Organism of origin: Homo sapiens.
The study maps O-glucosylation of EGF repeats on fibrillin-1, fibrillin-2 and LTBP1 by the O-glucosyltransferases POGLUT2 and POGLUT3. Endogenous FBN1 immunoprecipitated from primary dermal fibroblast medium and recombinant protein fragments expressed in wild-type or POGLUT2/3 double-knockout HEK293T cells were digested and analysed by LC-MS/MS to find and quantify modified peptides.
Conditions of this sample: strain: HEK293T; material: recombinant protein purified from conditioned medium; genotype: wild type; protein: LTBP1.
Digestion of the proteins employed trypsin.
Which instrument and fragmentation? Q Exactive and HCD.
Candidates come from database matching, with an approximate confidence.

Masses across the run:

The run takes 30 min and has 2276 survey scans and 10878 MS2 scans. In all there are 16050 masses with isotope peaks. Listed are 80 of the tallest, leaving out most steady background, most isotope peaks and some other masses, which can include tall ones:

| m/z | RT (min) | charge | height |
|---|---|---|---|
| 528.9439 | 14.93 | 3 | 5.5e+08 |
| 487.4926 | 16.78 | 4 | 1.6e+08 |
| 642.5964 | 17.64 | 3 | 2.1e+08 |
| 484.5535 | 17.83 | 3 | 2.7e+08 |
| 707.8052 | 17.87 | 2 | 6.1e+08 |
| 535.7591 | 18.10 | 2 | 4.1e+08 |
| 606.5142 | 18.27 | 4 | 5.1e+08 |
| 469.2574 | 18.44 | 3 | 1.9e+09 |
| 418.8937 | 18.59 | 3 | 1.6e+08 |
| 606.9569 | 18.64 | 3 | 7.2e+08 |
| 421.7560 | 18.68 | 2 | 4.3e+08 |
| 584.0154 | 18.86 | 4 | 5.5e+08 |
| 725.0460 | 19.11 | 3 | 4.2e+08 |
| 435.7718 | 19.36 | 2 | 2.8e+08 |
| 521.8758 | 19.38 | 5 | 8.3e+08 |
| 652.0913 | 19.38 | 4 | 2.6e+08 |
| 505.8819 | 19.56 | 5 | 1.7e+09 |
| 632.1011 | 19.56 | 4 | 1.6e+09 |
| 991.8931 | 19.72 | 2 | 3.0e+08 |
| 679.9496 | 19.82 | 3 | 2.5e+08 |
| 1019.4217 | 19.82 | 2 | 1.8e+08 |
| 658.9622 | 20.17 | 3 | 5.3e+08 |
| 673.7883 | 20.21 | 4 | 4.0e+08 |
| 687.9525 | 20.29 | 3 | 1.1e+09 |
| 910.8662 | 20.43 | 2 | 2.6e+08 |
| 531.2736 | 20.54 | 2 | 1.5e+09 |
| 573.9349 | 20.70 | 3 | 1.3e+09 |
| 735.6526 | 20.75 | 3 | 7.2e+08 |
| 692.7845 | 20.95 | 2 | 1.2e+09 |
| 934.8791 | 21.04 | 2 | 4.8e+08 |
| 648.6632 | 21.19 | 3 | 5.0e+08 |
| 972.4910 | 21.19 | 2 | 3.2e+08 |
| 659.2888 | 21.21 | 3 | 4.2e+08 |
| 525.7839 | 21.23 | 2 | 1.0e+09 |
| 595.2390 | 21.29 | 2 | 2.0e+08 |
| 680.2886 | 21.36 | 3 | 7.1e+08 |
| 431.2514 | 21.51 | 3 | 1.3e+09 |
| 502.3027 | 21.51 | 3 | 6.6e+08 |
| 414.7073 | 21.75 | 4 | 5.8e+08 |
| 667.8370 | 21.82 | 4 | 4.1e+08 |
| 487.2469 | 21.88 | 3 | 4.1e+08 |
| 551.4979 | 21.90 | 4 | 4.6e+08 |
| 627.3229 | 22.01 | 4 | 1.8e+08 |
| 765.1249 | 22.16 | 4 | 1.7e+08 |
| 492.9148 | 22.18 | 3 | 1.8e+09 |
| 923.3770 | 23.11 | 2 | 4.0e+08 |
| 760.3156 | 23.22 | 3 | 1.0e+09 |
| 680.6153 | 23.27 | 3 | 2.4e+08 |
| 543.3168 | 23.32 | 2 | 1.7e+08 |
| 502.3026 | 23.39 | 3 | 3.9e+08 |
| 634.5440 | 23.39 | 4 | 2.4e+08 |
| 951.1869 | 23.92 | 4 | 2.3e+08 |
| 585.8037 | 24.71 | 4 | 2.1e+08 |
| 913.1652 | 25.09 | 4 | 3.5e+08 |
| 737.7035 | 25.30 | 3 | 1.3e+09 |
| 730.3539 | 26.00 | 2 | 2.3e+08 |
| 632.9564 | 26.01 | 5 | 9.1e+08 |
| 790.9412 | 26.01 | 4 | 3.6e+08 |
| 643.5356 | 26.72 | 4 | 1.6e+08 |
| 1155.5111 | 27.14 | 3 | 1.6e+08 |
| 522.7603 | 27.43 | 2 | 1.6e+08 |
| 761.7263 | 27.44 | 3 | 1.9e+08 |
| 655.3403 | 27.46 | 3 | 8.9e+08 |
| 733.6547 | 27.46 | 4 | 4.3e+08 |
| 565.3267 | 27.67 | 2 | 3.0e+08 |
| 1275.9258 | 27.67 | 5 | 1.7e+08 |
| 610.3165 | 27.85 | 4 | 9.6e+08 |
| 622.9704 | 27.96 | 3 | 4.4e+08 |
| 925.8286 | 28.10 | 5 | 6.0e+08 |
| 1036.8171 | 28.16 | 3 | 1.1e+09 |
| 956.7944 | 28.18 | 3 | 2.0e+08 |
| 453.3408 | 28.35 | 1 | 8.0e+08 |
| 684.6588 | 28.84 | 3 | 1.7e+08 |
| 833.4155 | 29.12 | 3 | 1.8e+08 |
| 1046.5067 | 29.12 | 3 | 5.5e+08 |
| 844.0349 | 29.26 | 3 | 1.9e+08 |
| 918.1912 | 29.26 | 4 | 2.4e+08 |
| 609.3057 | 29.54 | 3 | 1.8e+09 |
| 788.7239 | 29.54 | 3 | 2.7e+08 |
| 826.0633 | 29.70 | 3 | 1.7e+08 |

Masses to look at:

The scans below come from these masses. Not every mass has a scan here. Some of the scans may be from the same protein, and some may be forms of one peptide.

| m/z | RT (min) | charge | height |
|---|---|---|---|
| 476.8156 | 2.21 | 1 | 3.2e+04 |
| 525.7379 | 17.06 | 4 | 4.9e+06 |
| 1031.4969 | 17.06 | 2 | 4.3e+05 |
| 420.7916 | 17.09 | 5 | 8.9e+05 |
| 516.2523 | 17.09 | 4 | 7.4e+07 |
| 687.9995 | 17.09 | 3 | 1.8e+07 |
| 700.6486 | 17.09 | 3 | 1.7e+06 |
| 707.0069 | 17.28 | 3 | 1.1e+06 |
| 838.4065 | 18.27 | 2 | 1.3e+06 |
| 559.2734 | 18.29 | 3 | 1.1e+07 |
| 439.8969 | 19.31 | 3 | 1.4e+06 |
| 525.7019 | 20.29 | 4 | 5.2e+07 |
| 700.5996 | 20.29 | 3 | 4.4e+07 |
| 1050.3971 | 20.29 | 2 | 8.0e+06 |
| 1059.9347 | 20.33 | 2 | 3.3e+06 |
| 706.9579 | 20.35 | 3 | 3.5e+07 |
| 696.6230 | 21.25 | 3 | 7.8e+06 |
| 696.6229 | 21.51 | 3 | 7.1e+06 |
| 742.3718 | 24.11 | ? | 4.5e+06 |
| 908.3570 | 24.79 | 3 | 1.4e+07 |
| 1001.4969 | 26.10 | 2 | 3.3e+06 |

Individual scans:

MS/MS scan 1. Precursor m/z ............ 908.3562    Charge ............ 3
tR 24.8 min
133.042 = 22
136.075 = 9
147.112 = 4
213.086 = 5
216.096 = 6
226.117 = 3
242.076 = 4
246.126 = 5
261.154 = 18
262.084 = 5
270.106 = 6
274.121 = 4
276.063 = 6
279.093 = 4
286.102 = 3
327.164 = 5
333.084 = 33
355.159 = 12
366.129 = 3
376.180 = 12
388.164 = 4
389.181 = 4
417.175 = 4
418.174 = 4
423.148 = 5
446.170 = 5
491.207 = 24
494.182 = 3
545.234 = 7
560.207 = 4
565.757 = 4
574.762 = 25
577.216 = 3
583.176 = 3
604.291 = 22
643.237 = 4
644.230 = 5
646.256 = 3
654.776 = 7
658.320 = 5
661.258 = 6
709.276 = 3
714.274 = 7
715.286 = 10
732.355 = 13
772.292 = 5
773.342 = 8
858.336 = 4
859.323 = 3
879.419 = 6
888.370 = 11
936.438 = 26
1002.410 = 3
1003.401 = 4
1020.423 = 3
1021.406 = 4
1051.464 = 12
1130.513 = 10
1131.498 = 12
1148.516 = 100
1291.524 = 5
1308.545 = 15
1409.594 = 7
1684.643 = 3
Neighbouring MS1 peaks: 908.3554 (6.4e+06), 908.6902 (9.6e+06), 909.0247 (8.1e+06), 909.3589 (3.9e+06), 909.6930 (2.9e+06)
Identified fragments:
133.042: immonium C(cam)
136.075: immonium Y
147.112: y1
213.086: int. PD
216.096: int. NT
246.126: int. C[Carbamidomethyl]I-CO
261.154: y2
262.084: int. C[Carbamidomethyl]T
270.106: int. PDG
274.121: int. C[Carbamidomethyl]I
276.063: int. DC[Carbamidomethyl]
333.084: b3
366.129: int. SYD
376.180: y3
388.164: int. C[Carbamidomethyl]IN
417.175: int. PDGF
418.174: a4
423.148: int. GSYD
446.170: b4
491.207: y4
545.234: int. PDGFQ
560.207: b5
565.757: y10-H2O++
574.762: y10++
604.291: y5
644.230: b6-NH3
654.776: y11++
658.320: int. PDGFQL
661.258: b6
732.355: y6
772.292: b8-NH3
858.336: b9-H2O
859.323: b9-NH3
879.419: y7
936.438: y8
1021.406: b10-H2O
1051.464: y9
1130.513: y10-H2O
1131.498: y10-NH3
1148.516: y10
1291.524: y11-NH3
1308.545: y11
1409.594: y12
1684.643: y14
Candidate: GDC[Carbamidomethyl]INTAGSYDC[Carbamidomethyl]TC[Carbamidomethyl]PDGFQLDDNK
Confidence in the match: 99%
Protein: Latent-transforming growth factor beta-binding protein 1 (LTBP1, Q14766)

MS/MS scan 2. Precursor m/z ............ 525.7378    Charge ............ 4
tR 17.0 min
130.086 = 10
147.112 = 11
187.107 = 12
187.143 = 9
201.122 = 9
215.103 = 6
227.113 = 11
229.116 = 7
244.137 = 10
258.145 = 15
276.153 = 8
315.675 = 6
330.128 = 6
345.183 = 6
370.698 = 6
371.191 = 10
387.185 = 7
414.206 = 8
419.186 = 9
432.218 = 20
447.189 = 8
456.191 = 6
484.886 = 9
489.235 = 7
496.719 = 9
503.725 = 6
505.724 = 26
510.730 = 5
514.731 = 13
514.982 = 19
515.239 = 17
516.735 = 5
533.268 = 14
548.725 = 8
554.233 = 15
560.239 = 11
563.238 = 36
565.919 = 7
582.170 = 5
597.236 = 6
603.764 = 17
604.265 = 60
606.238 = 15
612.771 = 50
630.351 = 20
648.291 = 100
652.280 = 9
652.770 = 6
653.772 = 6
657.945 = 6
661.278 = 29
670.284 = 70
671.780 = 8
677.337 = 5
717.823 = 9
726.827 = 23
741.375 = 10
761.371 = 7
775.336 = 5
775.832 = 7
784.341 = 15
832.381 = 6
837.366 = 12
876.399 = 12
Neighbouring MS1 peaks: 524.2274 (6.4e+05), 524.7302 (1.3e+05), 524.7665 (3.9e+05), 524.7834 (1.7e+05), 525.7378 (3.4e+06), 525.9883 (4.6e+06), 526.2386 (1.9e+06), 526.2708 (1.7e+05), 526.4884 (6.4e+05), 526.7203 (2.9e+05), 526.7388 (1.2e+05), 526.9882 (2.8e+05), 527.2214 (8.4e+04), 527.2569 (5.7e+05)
Identified fragments:
130.086: y1-NH3
147.112: y1
187.107: int. DV-CO
201.122: int. DL-CO
215.103: int. DV
227.113: b2-NH3
229.116: int. DL
244.137: b2
258.145: y2-H2O
276.153: y2
315.675: y5++
330.128: int. DVD
345.183: b3
370.698: y6-H2O++
371.191: y6-NH3++
387.185: y3-H2O
414.206: b4-H2O
432.218: b4
447.189: y11+++
456.191: y7++
484.886: y12+++
496.719: y8-H2O++
505.724: y8++
533.268: b5
554.233: y9-H2O++
563.238: y9++
565.919: b15+++
603.764: y10-H2O++
612.771: y10++
648.291: b6
661.278: y11-H2O++
670.284: y11++
717.823: y12-H2O++
726.827: y12++
741.375: y6-NH3
761.371: b7
775.832: y13-NH3++
876.399: b8
Candidate: SRTSTDLDVDVDQPKEEK + a calcium ion in place of two protons (+37.947 Da) (site open)
Confidence in the match: 90%
Protein: Latent-transforming growth factor beta-binding protein 1 (LTBP1, Q14766)

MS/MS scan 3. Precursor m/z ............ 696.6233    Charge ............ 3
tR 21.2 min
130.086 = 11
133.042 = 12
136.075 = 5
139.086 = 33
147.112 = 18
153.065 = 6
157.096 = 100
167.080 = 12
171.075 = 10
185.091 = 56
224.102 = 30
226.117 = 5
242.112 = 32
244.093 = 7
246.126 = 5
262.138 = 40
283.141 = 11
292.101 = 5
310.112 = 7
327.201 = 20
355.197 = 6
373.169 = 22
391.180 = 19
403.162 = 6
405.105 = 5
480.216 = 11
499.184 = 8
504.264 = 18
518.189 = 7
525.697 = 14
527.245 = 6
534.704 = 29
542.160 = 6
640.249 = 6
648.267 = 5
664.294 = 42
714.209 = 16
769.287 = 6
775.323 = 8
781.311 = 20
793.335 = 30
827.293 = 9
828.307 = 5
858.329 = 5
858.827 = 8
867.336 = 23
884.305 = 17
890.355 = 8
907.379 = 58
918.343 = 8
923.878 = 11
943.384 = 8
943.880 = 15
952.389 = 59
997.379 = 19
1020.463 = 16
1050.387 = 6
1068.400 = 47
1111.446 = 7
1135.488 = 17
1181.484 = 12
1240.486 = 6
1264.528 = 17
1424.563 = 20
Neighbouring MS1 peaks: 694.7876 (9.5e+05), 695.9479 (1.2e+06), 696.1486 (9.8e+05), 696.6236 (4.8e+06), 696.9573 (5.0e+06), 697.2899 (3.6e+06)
Identified fragments:
130.086: y1-NH3
133.042: immonium C(cam)
147.112: y1
157.096: a2
167.080: b2-H2O
185.091: b2
224.102: b3-H2O
242.112: b3
244.093: int. NE
262.138: y2
310.112: int. GDH
327.201: a4
355.197: b4
373.169: y3-H2O
391.180: y3
403.162: int. EC[Carbamidomethyl]L
405.105: int. C[Carbamidomethyl]ED
504.264: y4
518.189: int. C[Carbamidomethyl]EDI
525.697: b10-H2O++
527.245: b6
534.704: b10++
542.160: int. DHC[Carbamidomethyl]E
648.267: b12++
775.323: y6-H2O
781.311: y12++
793.335: y6
858.329: y14-H2O++
858.827: y14-NH3++
867.336: y14++
890.355: y7-NH3
907.379: y7
923.878: y15++
943.384: y16-H2O++
943.880: y16-NH3++
952.389: y16++
1020.463: y8
1050.387: b10-H2O
1068.400: b10
1135.488: y9
1181.484: b11
1264.528: y10
1424.563: b13
Candidate: [Delta:H(2)C(2)]-ASGLGDHC[Carbamidomethyl]EDINEC[Carbamidomethyl]LEDK
Confidence in the match: 75%
Protein: Latent-transforming growth factor beta-binding protein 1 (LTBP1, Q14766), if the peptide is right

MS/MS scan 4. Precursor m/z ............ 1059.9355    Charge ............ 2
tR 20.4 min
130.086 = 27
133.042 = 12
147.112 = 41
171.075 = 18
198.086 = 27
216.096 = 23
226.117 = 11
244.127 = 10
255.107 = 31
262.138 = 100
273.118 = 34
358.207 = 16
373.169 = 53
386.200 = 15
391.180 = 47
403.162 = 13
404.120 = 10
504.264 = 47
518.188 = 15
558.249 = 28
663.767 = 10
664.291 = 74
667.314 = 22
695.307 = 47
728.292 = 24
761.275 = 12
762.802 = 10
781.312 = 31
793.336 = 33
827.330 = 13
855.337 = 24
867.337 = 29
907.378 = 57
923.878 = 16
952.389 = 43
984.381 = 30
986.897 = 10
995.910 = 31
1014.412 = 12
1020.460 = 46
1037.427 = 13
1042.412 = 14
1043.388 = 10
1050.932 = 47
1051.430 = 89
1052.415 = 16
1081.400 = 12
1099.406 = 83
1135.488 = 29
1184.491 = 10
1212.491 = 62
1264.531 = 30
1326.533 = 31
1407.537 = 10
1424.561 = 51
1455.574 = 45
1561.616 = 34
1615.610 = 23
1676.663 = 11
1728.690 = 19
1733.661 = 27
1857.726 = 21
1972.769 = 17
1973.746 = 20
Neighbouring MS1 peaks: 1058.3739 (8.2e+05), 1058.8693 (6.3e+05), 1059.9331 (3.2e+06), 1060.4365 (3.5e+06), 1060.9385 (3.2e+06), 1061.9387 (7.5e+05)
Identified fragments:
130.086: y1-NH3
133.042: immonium C(cam)
147.112: y1
198.086: b2-H2O
216.096: b2
244.127: y2-H2O
255.107: b3-H2O
262.138: y2
273.118: b3
358.207: a4
373.169: y3-H2O
386.200: b4
391.180: y3
403.162: int. EC[Carbamidomethyl]L
404.120: int. NEC[Carbamidomethyl]
504.264: y4
518.188: int. C[Carbamidomethyl]EDI
558.249: b6
663.767: b12++
664.291: y5
667.314: a7
695.307: b7
728.292: b13++
781.312: y12++
793.336: y6
855.337: b8
867.337: y14++
907.378: y7
923.878: y15++
952.389: y16++
984.381: b9
995.910: y17++
1020.460: y8
1050.932: precursor-H2O++
1051.430: precursor-NH3++
1081.400: b10-H2O
1099.406: b10
1135.488: y9
1184.491: a11
1212.491: b11
1264.531: y10
1326.533: b12
1407.537: y11-NH3
1424.561: y11
1455.574: b13
1561.616: y12
1615.610: b14
1728.690: b15
1733.661: y14
1857.726: b16
1972.769: b17
Candidate: [Carbamidomethyl]-ASGLGDHC[Carbamidomethyl]EDINEC[Carbamidomethyl]LEDK
Confidence in the match: 60%
Protein: Latent-transforming growth factor beta-binding protein 1 (LTBP1, Q14766), if the peptide is right

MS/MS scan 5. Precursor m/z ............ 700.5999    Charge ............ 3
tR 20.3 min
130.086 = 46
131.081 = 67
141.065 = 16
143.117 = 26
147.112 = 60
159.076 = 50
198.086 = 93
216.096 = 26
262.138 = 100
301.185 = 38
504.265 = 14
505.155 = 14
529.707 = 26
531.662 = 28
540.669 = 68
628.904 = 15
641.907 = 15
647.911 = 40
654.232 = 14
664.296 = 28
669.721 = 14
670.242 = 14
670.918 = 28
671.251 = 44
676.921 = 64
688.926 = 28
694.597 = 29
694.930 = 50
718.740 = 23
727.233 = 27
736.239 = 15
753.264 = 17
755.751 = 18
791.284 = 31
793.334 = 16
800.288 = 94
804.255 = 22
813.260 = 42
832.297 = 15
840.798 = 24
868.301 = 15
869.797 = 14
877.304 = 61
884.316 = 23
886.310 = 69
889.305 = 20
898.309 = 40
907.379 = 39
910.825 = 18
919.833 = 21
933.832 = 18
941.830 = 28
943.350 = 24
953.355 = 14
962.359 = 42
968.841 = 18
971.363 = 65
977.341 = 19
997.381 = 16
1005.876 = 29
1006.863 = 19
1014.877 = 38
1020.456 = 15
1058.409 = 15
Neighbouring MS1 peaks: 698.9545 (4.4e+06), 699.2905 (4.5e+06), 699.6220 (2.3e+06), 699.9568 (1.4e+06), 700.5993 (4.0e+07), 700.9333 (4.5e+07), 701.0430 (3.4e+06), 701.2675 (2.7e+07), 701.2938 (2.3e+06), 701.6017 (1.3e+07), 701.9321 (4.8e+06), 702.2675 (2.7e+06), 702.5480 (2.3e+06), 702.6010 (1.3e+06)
Identified fragments:
130.086: y1-NH3
131.081: a2
141.065: b2-H2O
147.112: y1
159.076: b2
198.086: b3-H2O
216.096: b3
262.138: y2
504.265: y4
531.662: b10-H2O++
540.669: b10++
628.904: y15+++
647.911: y16+++
654.232: b12++
664.296: y5
676.921: y17+++
694.597: precursor-H2O+++
694.930: precursor-NH3+++
791.284: y12-H2O++
793.334: y6
800.288: y12++
877.304: y14-H2O++
886.310: y14++
907.379: y7
910.825: b16-H2O++
919.833: b16++
962.359: y16-H2O++
971.363: y16++
977.341: b17++
1005.876: y17-H2O++
1014.877: y17++
1020.456: y8
Candidate: ASGLGDHC[Carbamidomethyl]EDINEC[Carbamidomethyl]LEDK + a calcium ion in place of two protons (+37.947 Da) (site open)
Confidence in the match: 90%
Protein: Latent-transforming growth factor beta-binding protein 1 (LTBP1, Q14766)

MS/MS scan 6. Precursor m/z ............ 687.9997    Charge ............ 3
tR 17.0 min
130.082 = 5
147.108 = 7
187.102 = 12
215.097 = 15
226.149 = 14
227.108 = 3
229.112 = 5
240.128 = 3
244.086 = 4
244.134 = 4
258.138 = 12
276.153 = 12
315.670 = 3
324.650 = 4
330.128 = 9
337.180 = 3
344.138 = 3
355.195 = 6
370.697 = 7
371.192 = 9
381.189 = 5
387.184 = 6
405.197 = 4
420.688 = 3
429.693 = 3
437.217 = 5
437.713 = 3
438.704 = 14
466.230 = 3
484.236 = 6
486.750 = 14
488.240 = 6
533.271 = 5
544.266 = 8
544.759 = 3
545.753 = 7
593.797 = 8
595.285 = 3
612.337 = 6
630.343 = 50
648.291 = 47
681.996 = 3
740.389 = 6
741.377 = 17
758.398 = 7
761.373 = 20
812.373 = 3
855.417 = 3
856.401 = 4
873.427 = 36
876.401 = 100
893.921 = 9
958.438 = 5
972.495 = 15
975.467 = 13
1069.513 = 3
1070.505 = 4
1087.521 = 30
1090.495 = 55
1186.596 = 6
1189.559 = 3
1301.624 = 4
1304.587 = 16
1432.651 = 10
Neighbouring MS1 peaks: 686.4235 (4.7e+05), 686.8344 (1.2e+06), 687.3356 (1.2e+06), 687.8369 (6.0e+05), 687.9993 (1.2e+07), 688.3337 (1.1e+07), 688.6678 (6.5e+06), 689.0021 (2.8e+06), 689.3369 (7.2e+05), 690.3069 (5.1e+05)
Compared with scan 2, this peptide measures about 37.94 Da lighter. Shared peaks include scan 2's b5, b6, b7, b8 and y2. Moved by the same mass, divided by the ion's charge: scan 2's y7++ to 437.217, y8++ to 486.750, y9++ to 544.266, y10++ to 593.797.
Identified fragments:
276.153: y2
324.650: b6++
330.128: int. DVD
355.195: int. PKE
370.697: y6-H2O++
371.192: y6-NH3++
381.189: b7++
387.184: y3-H2O
405.197: y3
437.217: y7++
438.704: b8++
484.236: int. PKEE
486.750: y8++
488.240: b9++
533.271: b5
544.266: y9++
545.753: b10++
593.797: y10++
595.285: b11++
612.337: y5-H2O
630.343: y5
648.291: b6
681.996: precursor-H2O+++
740.389: y6-H2O
741.377: y6-NH3
758.398: y6
761.373: b7
855.417: y7-H2O
856.401: y7-NH3
873.427: y7
876.401: b8
893.921: b16++
958.438: b17++
972.495: y8
975.467: b9
1069.513: y9-H2O
1070.505: y9-NH3
1087.521: y9
1090.495: b10
1186.596: y10
1189.559: b11
1301.624: y11
1304.587: b12
1432.651: b13
Candidate: SRTSTDLDVDVDQPKEEK
Confidence in the match: 99%
Protein: Latent-transforming growth factor beta-binding protein 1 (LTBP1, Q14766)

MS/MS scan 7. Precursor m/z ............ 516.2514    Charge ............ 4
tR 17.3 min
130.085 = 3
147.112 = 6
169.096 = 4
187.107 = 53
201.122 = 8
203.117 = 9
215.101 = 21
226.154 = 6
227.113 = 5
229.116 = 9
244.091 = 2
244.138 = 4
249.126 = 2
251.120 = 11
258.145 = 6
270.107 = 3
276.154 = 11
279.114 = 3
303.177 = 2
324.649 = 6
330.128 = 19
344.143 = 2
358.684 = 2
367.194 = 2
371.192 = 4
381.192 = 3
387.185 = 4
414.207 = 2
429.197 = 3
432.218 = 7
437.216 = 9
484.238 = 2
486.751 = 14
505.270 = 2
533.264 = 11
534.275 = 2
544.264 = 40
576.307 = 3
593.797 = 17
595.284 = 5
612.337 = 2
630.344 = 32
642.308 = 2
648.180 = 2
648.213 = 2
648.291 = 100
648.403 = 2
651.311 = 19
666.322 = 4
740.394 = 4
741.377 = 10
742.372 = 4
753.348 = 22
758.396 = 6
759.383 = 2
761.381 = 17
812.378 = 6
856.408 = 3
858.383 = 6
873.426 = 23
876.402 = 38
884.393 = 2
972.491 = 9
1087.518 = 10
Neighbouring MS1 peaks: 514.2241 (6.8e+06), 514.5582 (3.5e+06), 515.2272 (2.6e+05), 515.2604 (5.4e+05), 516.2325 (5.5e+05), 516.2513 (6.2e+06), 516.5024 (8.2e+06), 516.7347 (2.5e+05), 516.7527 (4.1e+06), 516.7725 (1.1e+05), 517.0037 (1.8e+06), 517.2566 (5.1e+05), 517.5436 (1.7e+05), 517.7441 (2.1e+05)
The same neutral mass as scan 6, at another charge and at about the same time. Shared peaks include scan 6's y6, y7, y7++, y8, y8++, y9, y9++ and y10++.
Identified fragments:
130.085: y1-NH3
147.112: y1
187.107: int. DV-CO
201.122: int. DL-CO
215.101: int. DV
226.154: int. PK
227.113: b2-NH3
229.116: int. DL
244.091: int. DQ
244.138: b2
258.145: y2-H2O
276.154: y2
324.649: b6++
330.128: int. DVD
344.143: int. DLD
371.192: y6-NH3++
381.192: b7++
387.185: y3-H2O
414.207: b4-H2O
429.197: int. DVDV
432.218: b4
437.216: y7++
484.238: int. PKEE
486.751: y8++
505.270: a5
533.264: b5
544.264: y9++
593.797: y10++
595.284: b11++
612.337: y5-H2O
630.344: y5
642.308: y11-H2O++
648.291: b6
651.311: y11++
740.394: y6-H2O
741.377: y6-NH3
758.396: y6
761.381: b7
856.408: y7-NH3
858.383: b8-H2O
873.426: y7
876.402: b8
972.491: y8
1087.518: y9
Candidate: SRTSTDLDVDVDQPKEEK
Confidence in the match: 99%
Protein: Latent-transforming growth factor beta-binding protein 1 (LTBP1, Q14766)

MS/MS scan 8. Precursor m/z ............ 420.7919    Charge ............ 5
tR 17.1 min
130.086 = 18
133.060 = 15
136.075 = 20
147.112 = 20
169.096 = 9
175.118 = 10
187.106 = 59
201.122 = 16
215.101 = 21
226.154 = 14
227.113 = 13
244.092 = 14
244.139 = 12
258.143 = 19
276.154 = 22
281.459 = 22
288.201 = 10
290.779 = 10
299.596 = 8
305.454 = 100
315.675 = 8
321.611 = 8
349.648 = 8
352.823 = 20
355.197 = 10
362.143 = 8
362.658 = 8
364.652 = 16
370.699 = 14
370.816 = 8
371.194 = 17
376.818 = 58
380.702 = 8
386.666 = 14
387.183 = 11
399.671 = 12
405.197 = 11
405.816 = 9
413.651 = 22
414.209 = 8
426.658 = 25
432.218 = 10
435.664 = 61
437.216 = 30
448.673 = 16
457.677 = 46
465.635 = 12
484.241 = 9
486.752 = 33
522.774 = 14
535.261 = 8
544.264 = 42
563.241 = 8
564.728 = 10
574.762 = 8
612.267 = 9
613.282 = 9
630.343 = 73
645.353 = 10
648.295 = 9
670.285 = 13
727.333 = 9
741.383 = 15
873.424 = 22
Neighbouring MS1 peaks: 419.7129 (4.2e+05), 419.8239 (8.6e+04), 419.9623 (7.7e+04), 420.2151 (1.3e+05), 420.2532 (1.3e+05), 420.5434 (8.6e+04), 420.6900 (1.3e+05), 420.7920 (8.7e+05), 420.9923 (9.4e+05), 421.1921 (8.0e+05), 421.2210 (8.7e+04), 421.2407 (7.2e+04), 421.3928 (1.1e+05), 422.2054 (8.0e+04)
The same neutral mass as scan 2, in a different charge state and at about the same time. A modification may sit on another residue here, which would move the fragments between the two sites. The peaks in common include that scan's b2, b4, b6, y1, y2, y5++ and y11++.
Identified fragments:
130.086: y1-NH3
147.112: y1
187.106: int. VD-CO
215.101: int. VD
226.154: int. PK
227.113: b2-NH3
244.092: int. DQ
244.139: b2
258.143: y2-H2O
276.154: y2
315.675: y5++
355.197: int. PKE
370.699: y6-H2O++
371.194: y6-NH3++
387.183: y3-H2O
405.197: y3
414.209: b4-H2O
432.218: b4
437.216: y7++
448.673: b8-H2O++
457.677: b8++
484.241: int. PKEE
486.752: y8++
535.261: y9-H2O++
544.264: y9++
564.728: b10++
630.343: y5
648.295: b6
670.285: y11++
873.424: y7
Candidate: SRTSTDLDVDVDQPKEEK and a calcium ion in place of two protons (+37.947 Da), position not fixed by the fragments
Confidence in the match: 90%
Protein: Latent-transforming growth factor beta-binding protein 1 (LTBP1, Q14766)

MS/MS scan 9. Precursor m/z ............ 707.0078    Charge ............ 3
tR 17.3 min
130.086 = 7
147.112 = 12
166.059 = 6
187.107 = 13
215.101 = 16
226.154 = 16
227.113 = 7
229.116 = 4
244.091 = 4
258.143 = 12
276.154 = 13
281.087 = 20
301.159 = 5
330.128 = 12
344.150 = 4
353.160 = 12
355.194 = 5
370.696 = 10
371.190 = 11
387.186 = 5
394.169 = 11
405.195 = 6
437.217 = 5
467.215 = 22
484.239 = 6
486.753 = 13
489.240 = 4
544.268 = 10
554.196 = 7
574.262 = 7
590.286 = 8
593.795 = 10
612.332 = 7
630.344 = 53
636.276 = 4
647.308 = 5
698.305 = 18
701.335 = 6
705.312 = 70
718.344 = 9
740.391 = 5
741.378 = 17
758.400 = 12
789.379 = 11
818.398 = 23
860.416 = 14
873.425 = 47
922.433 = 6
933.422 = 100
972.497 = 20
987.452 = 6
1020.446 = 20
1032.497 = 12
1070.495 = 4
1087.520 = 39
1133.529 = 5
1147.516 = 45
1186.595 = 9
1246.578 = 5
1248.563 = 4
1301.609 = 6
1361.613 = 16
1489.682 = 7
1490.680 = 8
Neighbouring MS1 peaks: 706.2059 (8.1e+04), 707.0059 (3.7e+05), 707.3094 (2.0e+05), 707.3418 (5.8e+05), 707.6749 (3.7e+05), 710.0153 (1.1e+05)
Relative to scan 6, this peptide measures about 57.02 Da heavier. The peaks in common include scan 6's y7++, y8, y8++, y9, y9++, y10, y10++ and y11. Moved by the same mass, divided by the ion's charge: that scan's b5 to 590.286, b6 to 705.312, b6++ to 353.160, b7 to 818.398, b8 to 933.422.
Identified fragments:
130.086: y1-NH3
147.112: y1
187.107: int. DV-CO
215.101: int. DV
226.154: int. PK
229.116: int. DL
244.091: int. DQ
258.143: y2-H2O
276.154: y2
301.159: b2
330.128: int. DVD
344.150: b6-H2O++
353.160: b6++
355.194: int. PKE
370.696: y6-H2O++
371.190: y6-NH3++
387.186: y3-H2O
405.195: y3
437.217: y7++
467.215: b8++
484.239: int. PKEE
486.753: y8++
489.240: b4
544.268: y9++
574.262: b10++
590.286: b5
593.795: y10++
612.332: y5-H2O
630.344: y5
701.335: precursor-NH3+++
705.312: b6
740.391: y6-H2O
741.378: y6-NH3
758.400: y6
818.398: b7
873.425: y7
922.433: b16++
933.422: b8
972.497: y8
1032.497: b9
1070.495: y9-NH3
1087.520: y9
1147.516: b10
1186.595: y10
1246.578: b11
1301.609: y11
1361.613: b12
1489.682: b13
1490.680: b13 iso1
Candidate: [Carbamidomethyl]-SRTSTDLDVDVDQPKEEK
Confidence in the match: 70%
Protein: Latent-transforming growth factor beta-binding protein 1 (LTBP1, Q14766), if the peptide is right

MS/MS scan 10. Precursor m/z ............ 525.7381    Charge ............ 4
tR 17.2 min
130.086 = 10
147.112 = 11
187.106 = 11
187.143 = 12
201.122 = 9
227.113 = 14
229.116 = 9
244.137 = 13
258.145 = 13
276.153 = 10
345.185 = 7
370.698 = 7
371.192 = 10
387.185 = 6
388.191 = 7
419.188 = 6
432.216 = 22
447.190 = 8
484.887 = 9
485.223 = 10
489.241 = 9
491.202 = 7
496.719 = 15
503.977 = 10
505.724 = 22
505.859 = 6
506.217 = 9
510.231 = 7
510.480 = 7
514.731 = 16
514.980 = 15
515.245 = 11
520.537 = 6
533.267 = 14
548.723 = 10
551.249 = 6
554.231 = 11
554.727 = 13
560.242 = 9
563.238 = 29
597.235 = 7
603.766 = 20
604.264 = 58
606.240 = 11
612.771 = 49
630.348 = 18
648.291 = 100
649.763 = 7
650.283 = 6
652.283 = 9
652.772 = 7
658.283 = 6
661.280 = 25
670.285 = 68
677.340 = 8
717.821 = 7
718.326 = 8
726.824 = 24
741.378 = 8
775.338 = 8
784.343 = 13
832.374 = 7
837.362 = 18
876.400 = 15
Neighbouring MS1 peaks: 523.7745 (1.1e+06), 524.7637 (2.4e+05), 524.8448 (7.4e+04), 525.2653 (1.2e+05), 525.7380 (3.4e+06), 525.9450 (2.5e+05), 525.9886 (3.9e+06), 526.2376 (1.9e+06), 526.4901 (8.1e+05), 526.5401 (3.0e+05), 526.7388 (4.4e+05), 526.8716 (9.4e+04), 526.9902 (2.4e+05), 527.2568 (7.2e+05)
Same neutral mass as scan 8, at another charge and at about the same time. A modification may sit on another residue here, which would move the fragments between the two sites. The peaks in common include that scan's b2, b4, b6, y1, y2, y5 and y11++.
Identified fragments:
130.086: y1-NH3
147.112: y1
201.122: int. DL-CO
227.113: b2-NH3
229.116: int. DL
244.137: b2
258.145: y2-H2O
276.153: y2
345.185: b3
370.698: y6-H2O++
371.192: y6-NH3++
387.185: y3-H2O
432.216: b4
447.190: y11+++
484.887: y12+++
485.223: y12+++ iso1
496.719: y8-H2O++
503.977: y17++++
505.724: y8++
533.267: b5
554.231: y9-H2O++
554.727: y9-NH3++
563.238: y9++
603.766: y10-H2O++
604.264: y10-NH3++
612.771: y10++
630.348: y5
648.291: b6
661.280: y11-H2O++
670.285: y11++
717.821: y12-H2O++
718.326: y12-H2O++ iso1
726.824: y12++
741.378: y6-NH3
775.338: y13-H2O++
784.343: y13++
876.400: b8
Candidate: SRTSTDLDVDVDQPKEEK, carrying a calcium ion in place of two protons (+37.947 Da) at an undetermined site
Confidence in the match: 90%
Protein: Latent-transforming growth factor beta-binding protein 1 (LTBP1, Q14766)

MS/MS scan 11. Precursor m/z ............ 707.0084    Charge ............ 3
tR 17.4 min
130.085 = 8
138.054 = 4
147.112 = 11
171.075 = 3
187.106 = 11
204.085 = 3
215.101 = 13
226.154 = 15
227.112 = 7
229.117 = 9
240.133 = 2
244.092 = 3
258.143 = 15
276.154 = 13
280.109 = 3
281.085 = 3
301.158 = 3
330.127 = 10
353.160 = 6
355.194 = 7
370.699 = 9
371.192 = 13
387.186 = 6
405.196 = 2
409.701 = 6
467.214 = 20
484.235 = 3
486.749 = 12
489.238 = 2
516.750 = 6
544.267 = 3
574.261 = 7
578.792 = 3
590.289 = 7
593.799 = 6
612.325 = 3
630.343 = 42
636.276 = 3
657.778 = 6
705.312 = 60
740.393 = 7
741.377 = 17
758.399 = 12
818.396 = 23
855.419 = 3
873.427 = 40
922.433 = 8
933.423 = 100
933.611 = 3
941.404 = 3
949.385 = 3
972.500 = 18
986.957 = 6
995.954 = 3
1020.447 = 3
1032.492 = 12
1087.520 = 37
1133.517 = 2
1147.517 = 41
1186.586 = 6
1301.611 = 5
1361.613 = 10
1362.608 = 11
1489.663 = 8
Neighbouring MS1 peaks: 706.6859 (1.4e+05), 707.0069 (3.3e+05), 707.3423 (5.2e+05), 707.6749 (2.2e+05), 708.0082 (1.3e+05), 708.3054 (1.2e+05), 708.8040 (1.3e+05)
Against scan 6, the neutral mass is about 57.03 Da heavier. Shared peaks include that scan's y7, y8, y8++, y9, y9++, y10, y10++ and y11. Moved by the same mass, divided by the ion's charge: scan 6's b5 to 590.289, b6 to 705.312, b6++ to 353.160, b7 to 818.396, b7++ to 409.701.
Identified fragments:
130.085: y1-NH3
147.112: y1
187.106: int. DV-CO
215.101: int. DV
226.154: int. PK
229.117: int. DL
244.092: int. DQ
258.143: y2-H2O
276.154: y2
301.158: b2
330.127: int. DVD
353.160: b6++
355.194: int. PKE
370.699: y6-H2O++
371.192: y6-NH3++
387.186: y3-H2O
405.196: y3
409.701: b7++
467.214: b8++
484.235: int. PKEE
486.749: y8++
489.238: b4
516.750: b9++
544.267: y9++
574.261: b10++
590.289: b5
593.799: y10++
612.325: y5-H2O
630.343: y5
705.312: b6
740.393: y6-H2O
741.377: y6-NH3
758.399: y6
818.396: b7
855.419: y7-H2O
873.427: y7
922.433: b16++
933.423: b8
972.500: y8
986.957: b17++
1032.492: b9
1087.520: y9
1147.517: b10
1186.586: y10
1301.611: y11
1361.613: b12
1362.608: b12 iso1
1489.663: b13
Candidate: [Carbamidomethyl]-SRTSTDLDVDVDQPKEEK
Confidence in the match: 70%
Protein: Latent-transforming growth factor beta-binding protein 1 (LTBP1, Q14766), if the peptide is right

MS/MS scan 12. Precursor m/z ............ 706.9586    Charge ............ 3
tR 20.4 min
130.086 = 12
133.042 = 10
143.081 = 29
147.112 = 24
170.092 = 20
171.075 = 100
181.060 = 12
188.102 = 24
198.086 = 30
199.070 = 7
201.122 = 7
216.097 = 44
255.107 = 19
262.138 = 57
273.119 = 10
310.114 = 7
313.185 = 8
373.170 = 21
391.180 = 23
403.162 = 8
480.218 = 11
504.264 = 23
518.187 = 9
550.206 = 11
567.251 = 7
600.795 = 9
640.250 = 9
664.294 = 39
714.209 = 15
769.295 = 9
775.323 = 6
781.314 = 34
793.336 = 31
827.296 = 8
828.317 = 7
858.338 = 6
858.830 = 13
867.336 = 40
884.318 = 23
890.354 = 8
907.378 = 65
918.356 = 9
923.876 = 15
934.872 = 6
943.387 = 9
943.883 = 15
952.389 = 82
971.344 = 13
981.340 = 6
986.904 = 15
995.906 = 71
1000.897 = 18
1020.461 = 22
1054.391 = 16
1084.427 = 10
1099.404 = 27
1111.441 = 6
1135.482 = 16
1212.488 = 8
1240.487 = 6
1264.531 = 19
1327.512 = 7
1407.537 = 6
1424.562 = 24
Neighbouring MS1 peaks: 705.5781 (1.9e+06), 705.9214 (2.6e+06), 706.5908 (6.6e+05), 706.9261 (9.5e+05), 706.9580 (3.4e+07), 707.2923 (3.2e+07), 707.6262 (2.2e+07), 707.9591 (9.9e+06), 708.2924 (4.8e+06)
Compared with scan 5, this peptide measures about 19.08 Da heavier. Shared peaks include that scan's y1, y2, y4, y5, y6, y7 and y8. Shifted by that mass, divided by the ion's charge: that scan's b10++ to 550.206.
Identified fragments:
130.086: y1-NH3
133.042: immonium C(cam)
147.112: y1
188.102: a2
198.086: b2-H2O
216.097: b2
255.107: b3-H2O
262.138: y2
273.119: b3
310.114: int. GDH
373.170: y3-H2O
391.180: y3
403.162: int. EC[Carbamidomethyl]L
504.264: y4
518.187: int. C[Carbamidomethyl]EDI
550.206: b10++
664.294: y5
775.323: y6-H2O
781.314: y12++
793.336: y6
858.338: y14-H2O++
858.830: y14-NH3++
867.336: y14++
890.354: y7-NH3
907.378: y7
923.876: y15++
943.387: y16-H2O++
943.883: y16-NH3++
952.389: y16++
986.904: y17-H2O++
995.906: y17++
1020.461: y8
1099.404: b10
1135.482: y9
1212.488: b11
1264.531: y10
1407.537: y11-NH3
1424.562: y11
Candidate: [Carbamidomethyl]-ASGLGDHC[Carbamidomethyl]EDINEC[Carbamidomethyl]LEDK
Confidence in the match: 75%
Protein: Latent-transforming growth factor beta-binding protein 1 (LTBP1, Q14766), if the peptide is right

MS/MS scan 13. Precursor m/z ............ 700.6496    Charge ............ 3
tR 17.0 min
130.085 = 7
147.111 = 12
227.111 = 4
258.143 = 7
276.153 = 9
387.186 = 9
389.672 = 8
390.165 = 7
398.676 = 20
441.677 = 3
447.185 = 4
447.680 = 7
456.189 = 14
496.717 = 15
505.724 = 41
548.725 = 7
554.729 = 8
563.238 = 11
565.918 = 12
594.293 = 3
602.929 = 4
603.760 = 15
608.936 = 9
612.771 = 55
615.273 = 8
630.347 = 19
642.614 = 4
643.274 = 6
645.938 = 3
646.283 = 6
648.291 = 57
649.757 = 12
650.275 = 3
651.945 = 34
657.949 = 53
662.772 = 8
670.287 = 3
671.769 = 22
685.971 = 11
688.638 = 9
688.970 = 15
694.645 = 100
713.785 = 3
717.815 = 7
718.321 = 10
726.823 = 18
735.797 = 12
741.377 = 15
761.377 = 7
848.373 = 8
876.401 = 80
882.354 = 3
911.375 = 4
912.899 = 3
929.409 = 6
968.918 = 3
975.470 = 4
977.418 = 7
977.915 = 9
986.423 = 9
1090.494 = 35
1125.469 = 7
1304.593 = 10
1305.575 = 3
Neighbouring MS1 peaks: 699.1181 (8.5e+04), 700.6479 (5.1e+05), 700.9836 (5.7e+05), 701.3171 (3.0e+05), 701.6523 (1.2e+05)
Same neutral mass as scan 10, at another charge and at about the same time. Shared peaks include that scan's y1, y2, y5, y8++, y9++, y10++, y11++ and y12++.
Identified fragments:
130.085: y1-NH3
147.111: y1
227.111: b2-NH3
258.143: y2-H2O
276.153: y2
387.186: y3-H2O
447.185: y7-H2O++
447.680: y7-NH3++
456.189: y7++
496.717: y8-H2O++
505.724: y8++
554.729: y9-NH3++
563.238: y9++
603.760: y10-H2O++
612.771: y10++
630.347: y5
648.291: b6
662.772: b12-H2O++
670.287: y11++
671.769: b12++
694.645: precursor-H2O+++
717.815: y12-H2O++
718.321: y12-NH3++
726.823: y12++
735.797: b13++
741.377: y6-NH3
761.377: b7
848.373: b15++
876.401: b8
911.375: y7
912.899: b16++
975.470: b9
977.418: b17++
977.915: b17++ iso1
1090.494: b10
1125.469: y9
Candidate: SRTSTDLDVDVDQPKEEK + a calcium ion in place of two protons (+37.947 Da) (site open)
Confidence in the match: 90%
Protein: Latent-transforming growth factor beta-binding protein 1 (LTBP1, Q14766)

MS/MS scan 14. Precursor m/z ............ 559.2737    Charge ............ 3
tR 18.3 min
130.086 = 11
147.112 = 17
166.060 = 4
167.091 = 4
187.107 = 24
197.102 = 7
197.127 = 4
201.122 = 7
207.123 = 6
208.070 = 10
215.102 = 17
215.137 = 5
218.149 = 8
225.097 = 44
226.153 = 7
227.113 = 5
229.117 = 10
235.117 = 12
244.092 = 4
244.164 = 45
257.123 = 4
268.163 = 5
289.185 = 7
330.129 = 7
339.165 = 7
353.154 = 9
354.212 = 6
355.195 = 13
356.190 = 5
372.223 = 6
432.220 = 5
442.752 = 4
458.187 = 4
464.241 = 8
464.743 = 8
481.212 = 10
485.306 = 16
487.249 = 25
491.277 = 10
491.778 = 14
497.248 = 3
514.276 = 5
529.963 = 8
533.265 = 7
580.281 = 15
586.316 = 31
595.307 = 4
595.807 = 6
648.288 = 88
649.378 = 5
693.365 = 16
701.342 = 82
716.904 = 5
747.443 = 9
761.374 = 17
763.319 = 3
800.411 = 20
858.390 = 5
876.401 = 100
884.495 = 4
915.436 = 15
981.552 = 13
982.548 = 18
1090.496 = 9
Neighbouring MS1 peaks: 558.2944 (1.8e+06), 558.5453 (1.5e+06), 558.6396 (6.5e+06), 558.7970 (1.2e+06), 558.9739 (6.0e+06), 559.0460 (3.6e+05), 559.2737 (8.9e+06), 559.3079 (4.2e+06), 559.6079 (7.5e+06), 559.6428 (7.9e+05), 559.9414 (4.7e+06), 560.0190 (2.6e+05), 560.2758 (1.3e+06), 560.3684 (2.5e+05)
Against scan 7, the neutral mass is about 386.18 Da lighter. The peaks in common include scan 7's b4, b5, b6, b7, b8 and y1. Shifted by that mass: that scan's y5 to 244.164 (y2 here), y6 to 372.223 (y3 here), y7 to 487.249 (y4 here), y8 to 586.316 (y5 here), y9 to 701.342 (y6 here).
Identified fragments:
130.086: y1-NH3
147.112: y1
187.107: int. DV-CO
201.122: int. DL-CO
215.102: int. DV
226.153: y2-H2O
227.113: b2-NH3
229.117: int. DL
244.092: int. DQ
244.164: y2
330.129: int. DVD
354.212: y3-H2O
355.195: y3-NH3
372.223: y3
432.220: b4
458.187: int. DVDQ
487.249: y4
533.265: b5
586.316: y5
648.288: b6
701.342: y6
761.374: b7
800.411: y7
858.390: b8-H2O
876.401: b8
915.436: y8
1090.496: b10
Candidate: SRTSTDLDVDVDQPK
Confidence in the match: 99%
Protein: Latent-transforming growth factor beta-binding protein 1 (LTBP1, Q14766)

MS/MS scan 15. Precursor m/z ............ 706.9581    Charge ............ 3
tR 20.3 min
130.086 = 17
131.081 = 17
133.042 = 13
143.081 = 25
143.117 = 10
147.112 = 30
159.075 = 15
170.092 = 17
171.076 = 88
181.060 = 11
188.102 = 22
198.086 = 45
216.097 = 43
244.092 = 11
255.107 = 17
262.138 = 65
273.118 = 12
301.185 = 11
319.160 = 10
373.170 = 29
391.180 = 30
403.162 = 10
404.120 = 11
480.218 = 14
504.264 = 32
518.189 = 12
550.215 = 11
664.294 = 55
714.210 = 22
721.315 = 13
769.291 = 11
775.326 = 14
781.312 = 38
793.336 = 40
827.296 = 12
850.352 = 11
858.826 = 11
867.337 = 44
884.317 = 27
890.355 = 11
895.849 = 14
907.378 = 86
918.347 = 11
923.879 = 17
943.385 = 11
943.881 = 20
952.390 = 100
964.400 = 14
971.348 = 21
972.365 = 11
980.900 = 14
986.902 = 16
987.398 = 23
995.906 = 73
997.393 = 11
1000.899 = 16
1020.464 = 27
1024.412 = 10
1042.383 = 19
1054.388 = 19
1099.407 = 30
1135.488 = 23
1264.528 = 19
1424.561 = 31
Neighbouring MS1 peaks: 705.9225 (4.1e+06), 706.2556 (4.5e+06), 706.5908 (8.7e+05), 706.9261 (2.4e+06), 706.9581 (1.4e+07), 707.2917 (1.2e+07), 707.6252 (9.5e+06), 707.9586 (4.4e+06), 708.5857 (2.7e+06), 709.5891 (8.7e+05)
Relative to scan 5, the neutral mass is about 19.07 Da heavier. Recurring here: that scan's y1, y2, y4, y5, y6, y7 and y8.
Identified fragments:
130.086: y1-NH3
133.042: immonium C(cam)
147.112: y1
188.102: a2
198.086: b2-H2O
216.097: b2
244.092: int. NE
255.107: b3-H2O
262.138: y2
273.118: b3
373.170: y3-H2O
391.180: y3
403.162: int. EC[Carbamidomethyl]L
404.120: int. NEC[Carbamidomethyl]
504.264: y4
518.189: int. C[Carbamidomethyl]EDI
664.294: y5
775.326: y6-H2O
781.312: y12++
793.336: y6
858.826: y14-NH3++
867.337: y14++
890.355: y7-NH3
907.378: y7
923.879: y15++
943.385: y16-H2O++
943.881: y16-NH3++
952.390: y16++
987.398: y17-NH3++
995.906: y17++
1020.464: y8
1099.407: b10
1135.488: y9
1264.528: y10
1424.561: y11
Candidate: [Carbamidomethyl]-ASGLGDHC[Carbamidomethyl]EDINEC[Carbamidomethyl]LEDK
Confidence in the match: 60%
Protein: Latent-transforming growth factor beta-binding protein 1 (LTBP1, Q14766), if the peptide is right

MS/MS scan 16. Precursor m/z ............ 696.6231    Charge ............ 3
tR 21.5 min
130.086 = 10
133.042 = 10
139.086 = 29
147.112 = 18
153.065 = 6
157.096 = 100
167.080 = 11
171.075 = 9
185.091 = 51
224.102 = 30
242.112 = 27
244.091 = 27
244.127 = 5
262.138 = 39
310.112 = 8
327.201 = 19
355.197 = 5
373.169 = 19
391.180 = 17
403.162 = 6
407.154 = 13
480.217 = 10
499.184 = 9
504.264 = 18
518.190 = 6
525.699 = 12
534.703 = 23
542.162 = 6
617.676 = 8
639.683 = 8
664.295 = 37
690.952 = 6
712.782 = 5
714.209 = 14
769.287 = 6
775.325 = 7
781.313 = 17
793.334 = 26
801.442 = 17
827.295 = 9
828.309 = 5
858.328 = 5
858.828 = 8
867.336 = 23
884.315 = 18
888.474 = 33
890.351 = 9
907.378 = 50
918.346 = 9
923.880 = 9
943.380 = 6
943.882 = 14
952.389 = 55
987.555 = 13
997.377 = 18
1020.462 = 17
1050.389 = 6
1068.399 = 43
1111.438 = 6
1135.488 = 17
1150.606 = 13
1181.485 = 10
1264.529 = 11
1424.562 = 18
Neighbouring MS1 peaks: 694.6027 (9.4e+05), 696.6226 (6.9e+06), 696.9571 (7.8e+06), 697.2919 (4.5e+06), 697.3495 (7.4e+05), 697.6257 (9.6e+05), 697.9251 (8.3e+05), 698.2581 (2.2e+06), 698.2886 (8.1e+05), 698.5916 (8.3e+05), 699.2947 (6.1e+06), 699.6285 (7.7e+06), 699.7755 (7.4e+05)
Compared with scan 5, this peptide measures about 11.93 Da lighter. Recurring here: that scan's y1, y2, y4, y6, y7 and y8. Shifted by that mass, divided by the ion's charge: scan 5's b10++ to 534.703.
Identified fragments:
130.086: y1-NH3
133.042: immonium C(cam)
147.112: y1
157.096: a2
167.080: b2-H2O
185.091: b2
224.102: b3-H2O
242.112: b3
244.091: int. NE
244.127: y2-H2O
262.138: y2
310.112: int. GDH
327.201: a4
355.197: b4
373.169: y3-H2O
391.180: y3
403.162: int. EC[Carbamidomethyl]L
504.264: y4
518.190: int. C[Carbamidomethyl]EDI
525.699: b10-H2O++
534.703: b10++
542.162: int. DHC[Carbamidomethyl]E
664.295: b7
690.952: precursor-NH3+++
712.782: b13++
775.325: y6-H2O
781.313: y12++
793.334: y6
858.328: y14-H2O++
858.828: y14-NH3++
867.336: y14++
890.351: y7-NH3
907.378: y7
923.880: y15++
943.380: y16-H2O++
943.882: y16-NH3++
952.389: y16++
1020.462: y8
1050.389: b10-H2O
1068.399: b10
1135.488: y9
1181.485: b11
1264.529: y10
1424.562: b13
Candidate: [Delta:H(2)C(2)]-ASGLGDHC[Carbamidomethyl]EDINEC[Carbamidomethyl]LEDK
Confidence in the match: 75%
Protein: Latent-transforming growth factor beta-binding protein 1 (LTBP1, Q14766), if the peptide is right

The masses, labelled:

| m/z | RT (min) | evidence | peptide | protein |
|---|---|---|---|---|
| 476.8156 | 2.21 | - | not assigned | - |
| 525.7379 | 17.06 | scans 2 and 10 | SRTSTDLDVDVDQPKEEK with a calcium ion in place of two protons (+37.947 Da) (unlocalised) | LTBP1 |
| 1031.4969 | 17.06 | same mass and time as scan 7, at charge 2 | SRTSTDLDVDVDQPKEEK | LTBP1 |
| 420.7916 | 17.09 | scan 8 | SRTSTDLDVDVDQPKEEK, carrying a calcium ion in place of two protons (+37.947 Da) at an undetermined site | LTBP1 |
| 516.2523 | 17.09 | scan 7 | SRTSTDLDVDVDQPKEEK | LTBP1 |
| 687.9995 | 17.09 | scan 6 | SRTSTDLDVDVDQPKEEK | LTBP1 |
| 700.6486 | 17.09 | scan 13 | SRTSTDLDVDVDQPKEEK with a calcium ion in place of two protons (+37.947 Da) (unlocalised) | LTBP1 |
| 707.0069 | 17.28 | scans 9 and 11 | [Carbamidomethyl]-SRTSTDLDVDVDQPKEEK (uncertain) | LTBP1, if the peptide is right |
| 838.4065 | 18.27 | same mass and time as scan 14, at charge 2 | SRTSTDLDVDVDQPK | LTBP1 |
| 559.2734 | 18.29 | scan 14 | SRTSTDLDVDVDQPK | LTBP1 |
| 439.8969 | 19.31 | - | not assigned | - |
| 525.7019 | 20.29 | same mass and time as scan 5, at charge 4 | ASGLGDHC[Carbamidomethyl]EDINEC[Carbamidomethyl]LEDK with a calcium ion in place of two protons (+37.947 Da); the site is not settled | LTBP1 |
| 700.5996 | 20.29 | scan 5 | ASGLGDHC[Carbamidomethyl]EDINEC[Carbamidomethyl]LEDK, carrying a calcium ion in place of two protons (+37.947 Da) at an undetermined site | LTBP1 |
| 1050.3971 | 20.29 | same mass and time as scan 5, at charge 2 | ASGLGDHC[Carbamidomethyl]EDINEC[Carbamidomethyl]LEDK and a calcium ion in place of two protons (+37.947 Da), position not fixed by the fragments | LTBP1 |
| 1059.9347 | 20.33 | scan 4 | [Carbamidomethyl]-ASGLGDHC[Carbamidomethyl]EDINEC[Carbamidomethyl]LEDK (uncertain) | LTBP1, if the peptide is right |
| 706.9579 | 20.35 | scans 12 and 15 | [Carbamidomethyl]-ASGLGDHC[Carbamidomethyl]EDINEC[Carbamidomethyl]LEDK (uncertain) | LTBP1, if the peptide is right |
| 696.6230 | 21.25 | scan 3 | [Delta:H(2)C(2)]-ASGLGDHC[Carbamidomethyl]EDINEC[Carbamidomethyl]LEDK (uncertain) | LTBP1, if the peptide is right |
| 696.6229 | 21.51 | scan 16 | [Delta:H(2)C(2)]-ASGLGDHC[Carbamidomethyl]EDINEC[Carbamidomethyl]LEDK (uncertain) | LTBP1, if the peptide is right |
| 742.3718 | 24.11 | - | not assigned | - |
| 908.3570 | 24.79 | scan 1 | GDC[Carbamidomethyl]INTAGSYDC[Carbamidomethyl]TC[Carbamidomethyl]PDGFQLDDNK | LTBP1 |
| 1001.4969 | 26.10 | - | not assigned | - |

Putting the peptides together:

- Scans 1, 2, 5, 6, 7, 8, 10, 13 and 14: 4 peptides of Latent-transforming growth factor beta-binding protein 1 (LTBP1, Q14766). These scans cover residues 1152-1169, 1175-1198 and 1329-1346 of its 1721 residues. Scans 3, 4, 9, 11, 12, 15 and 16 may belong here too.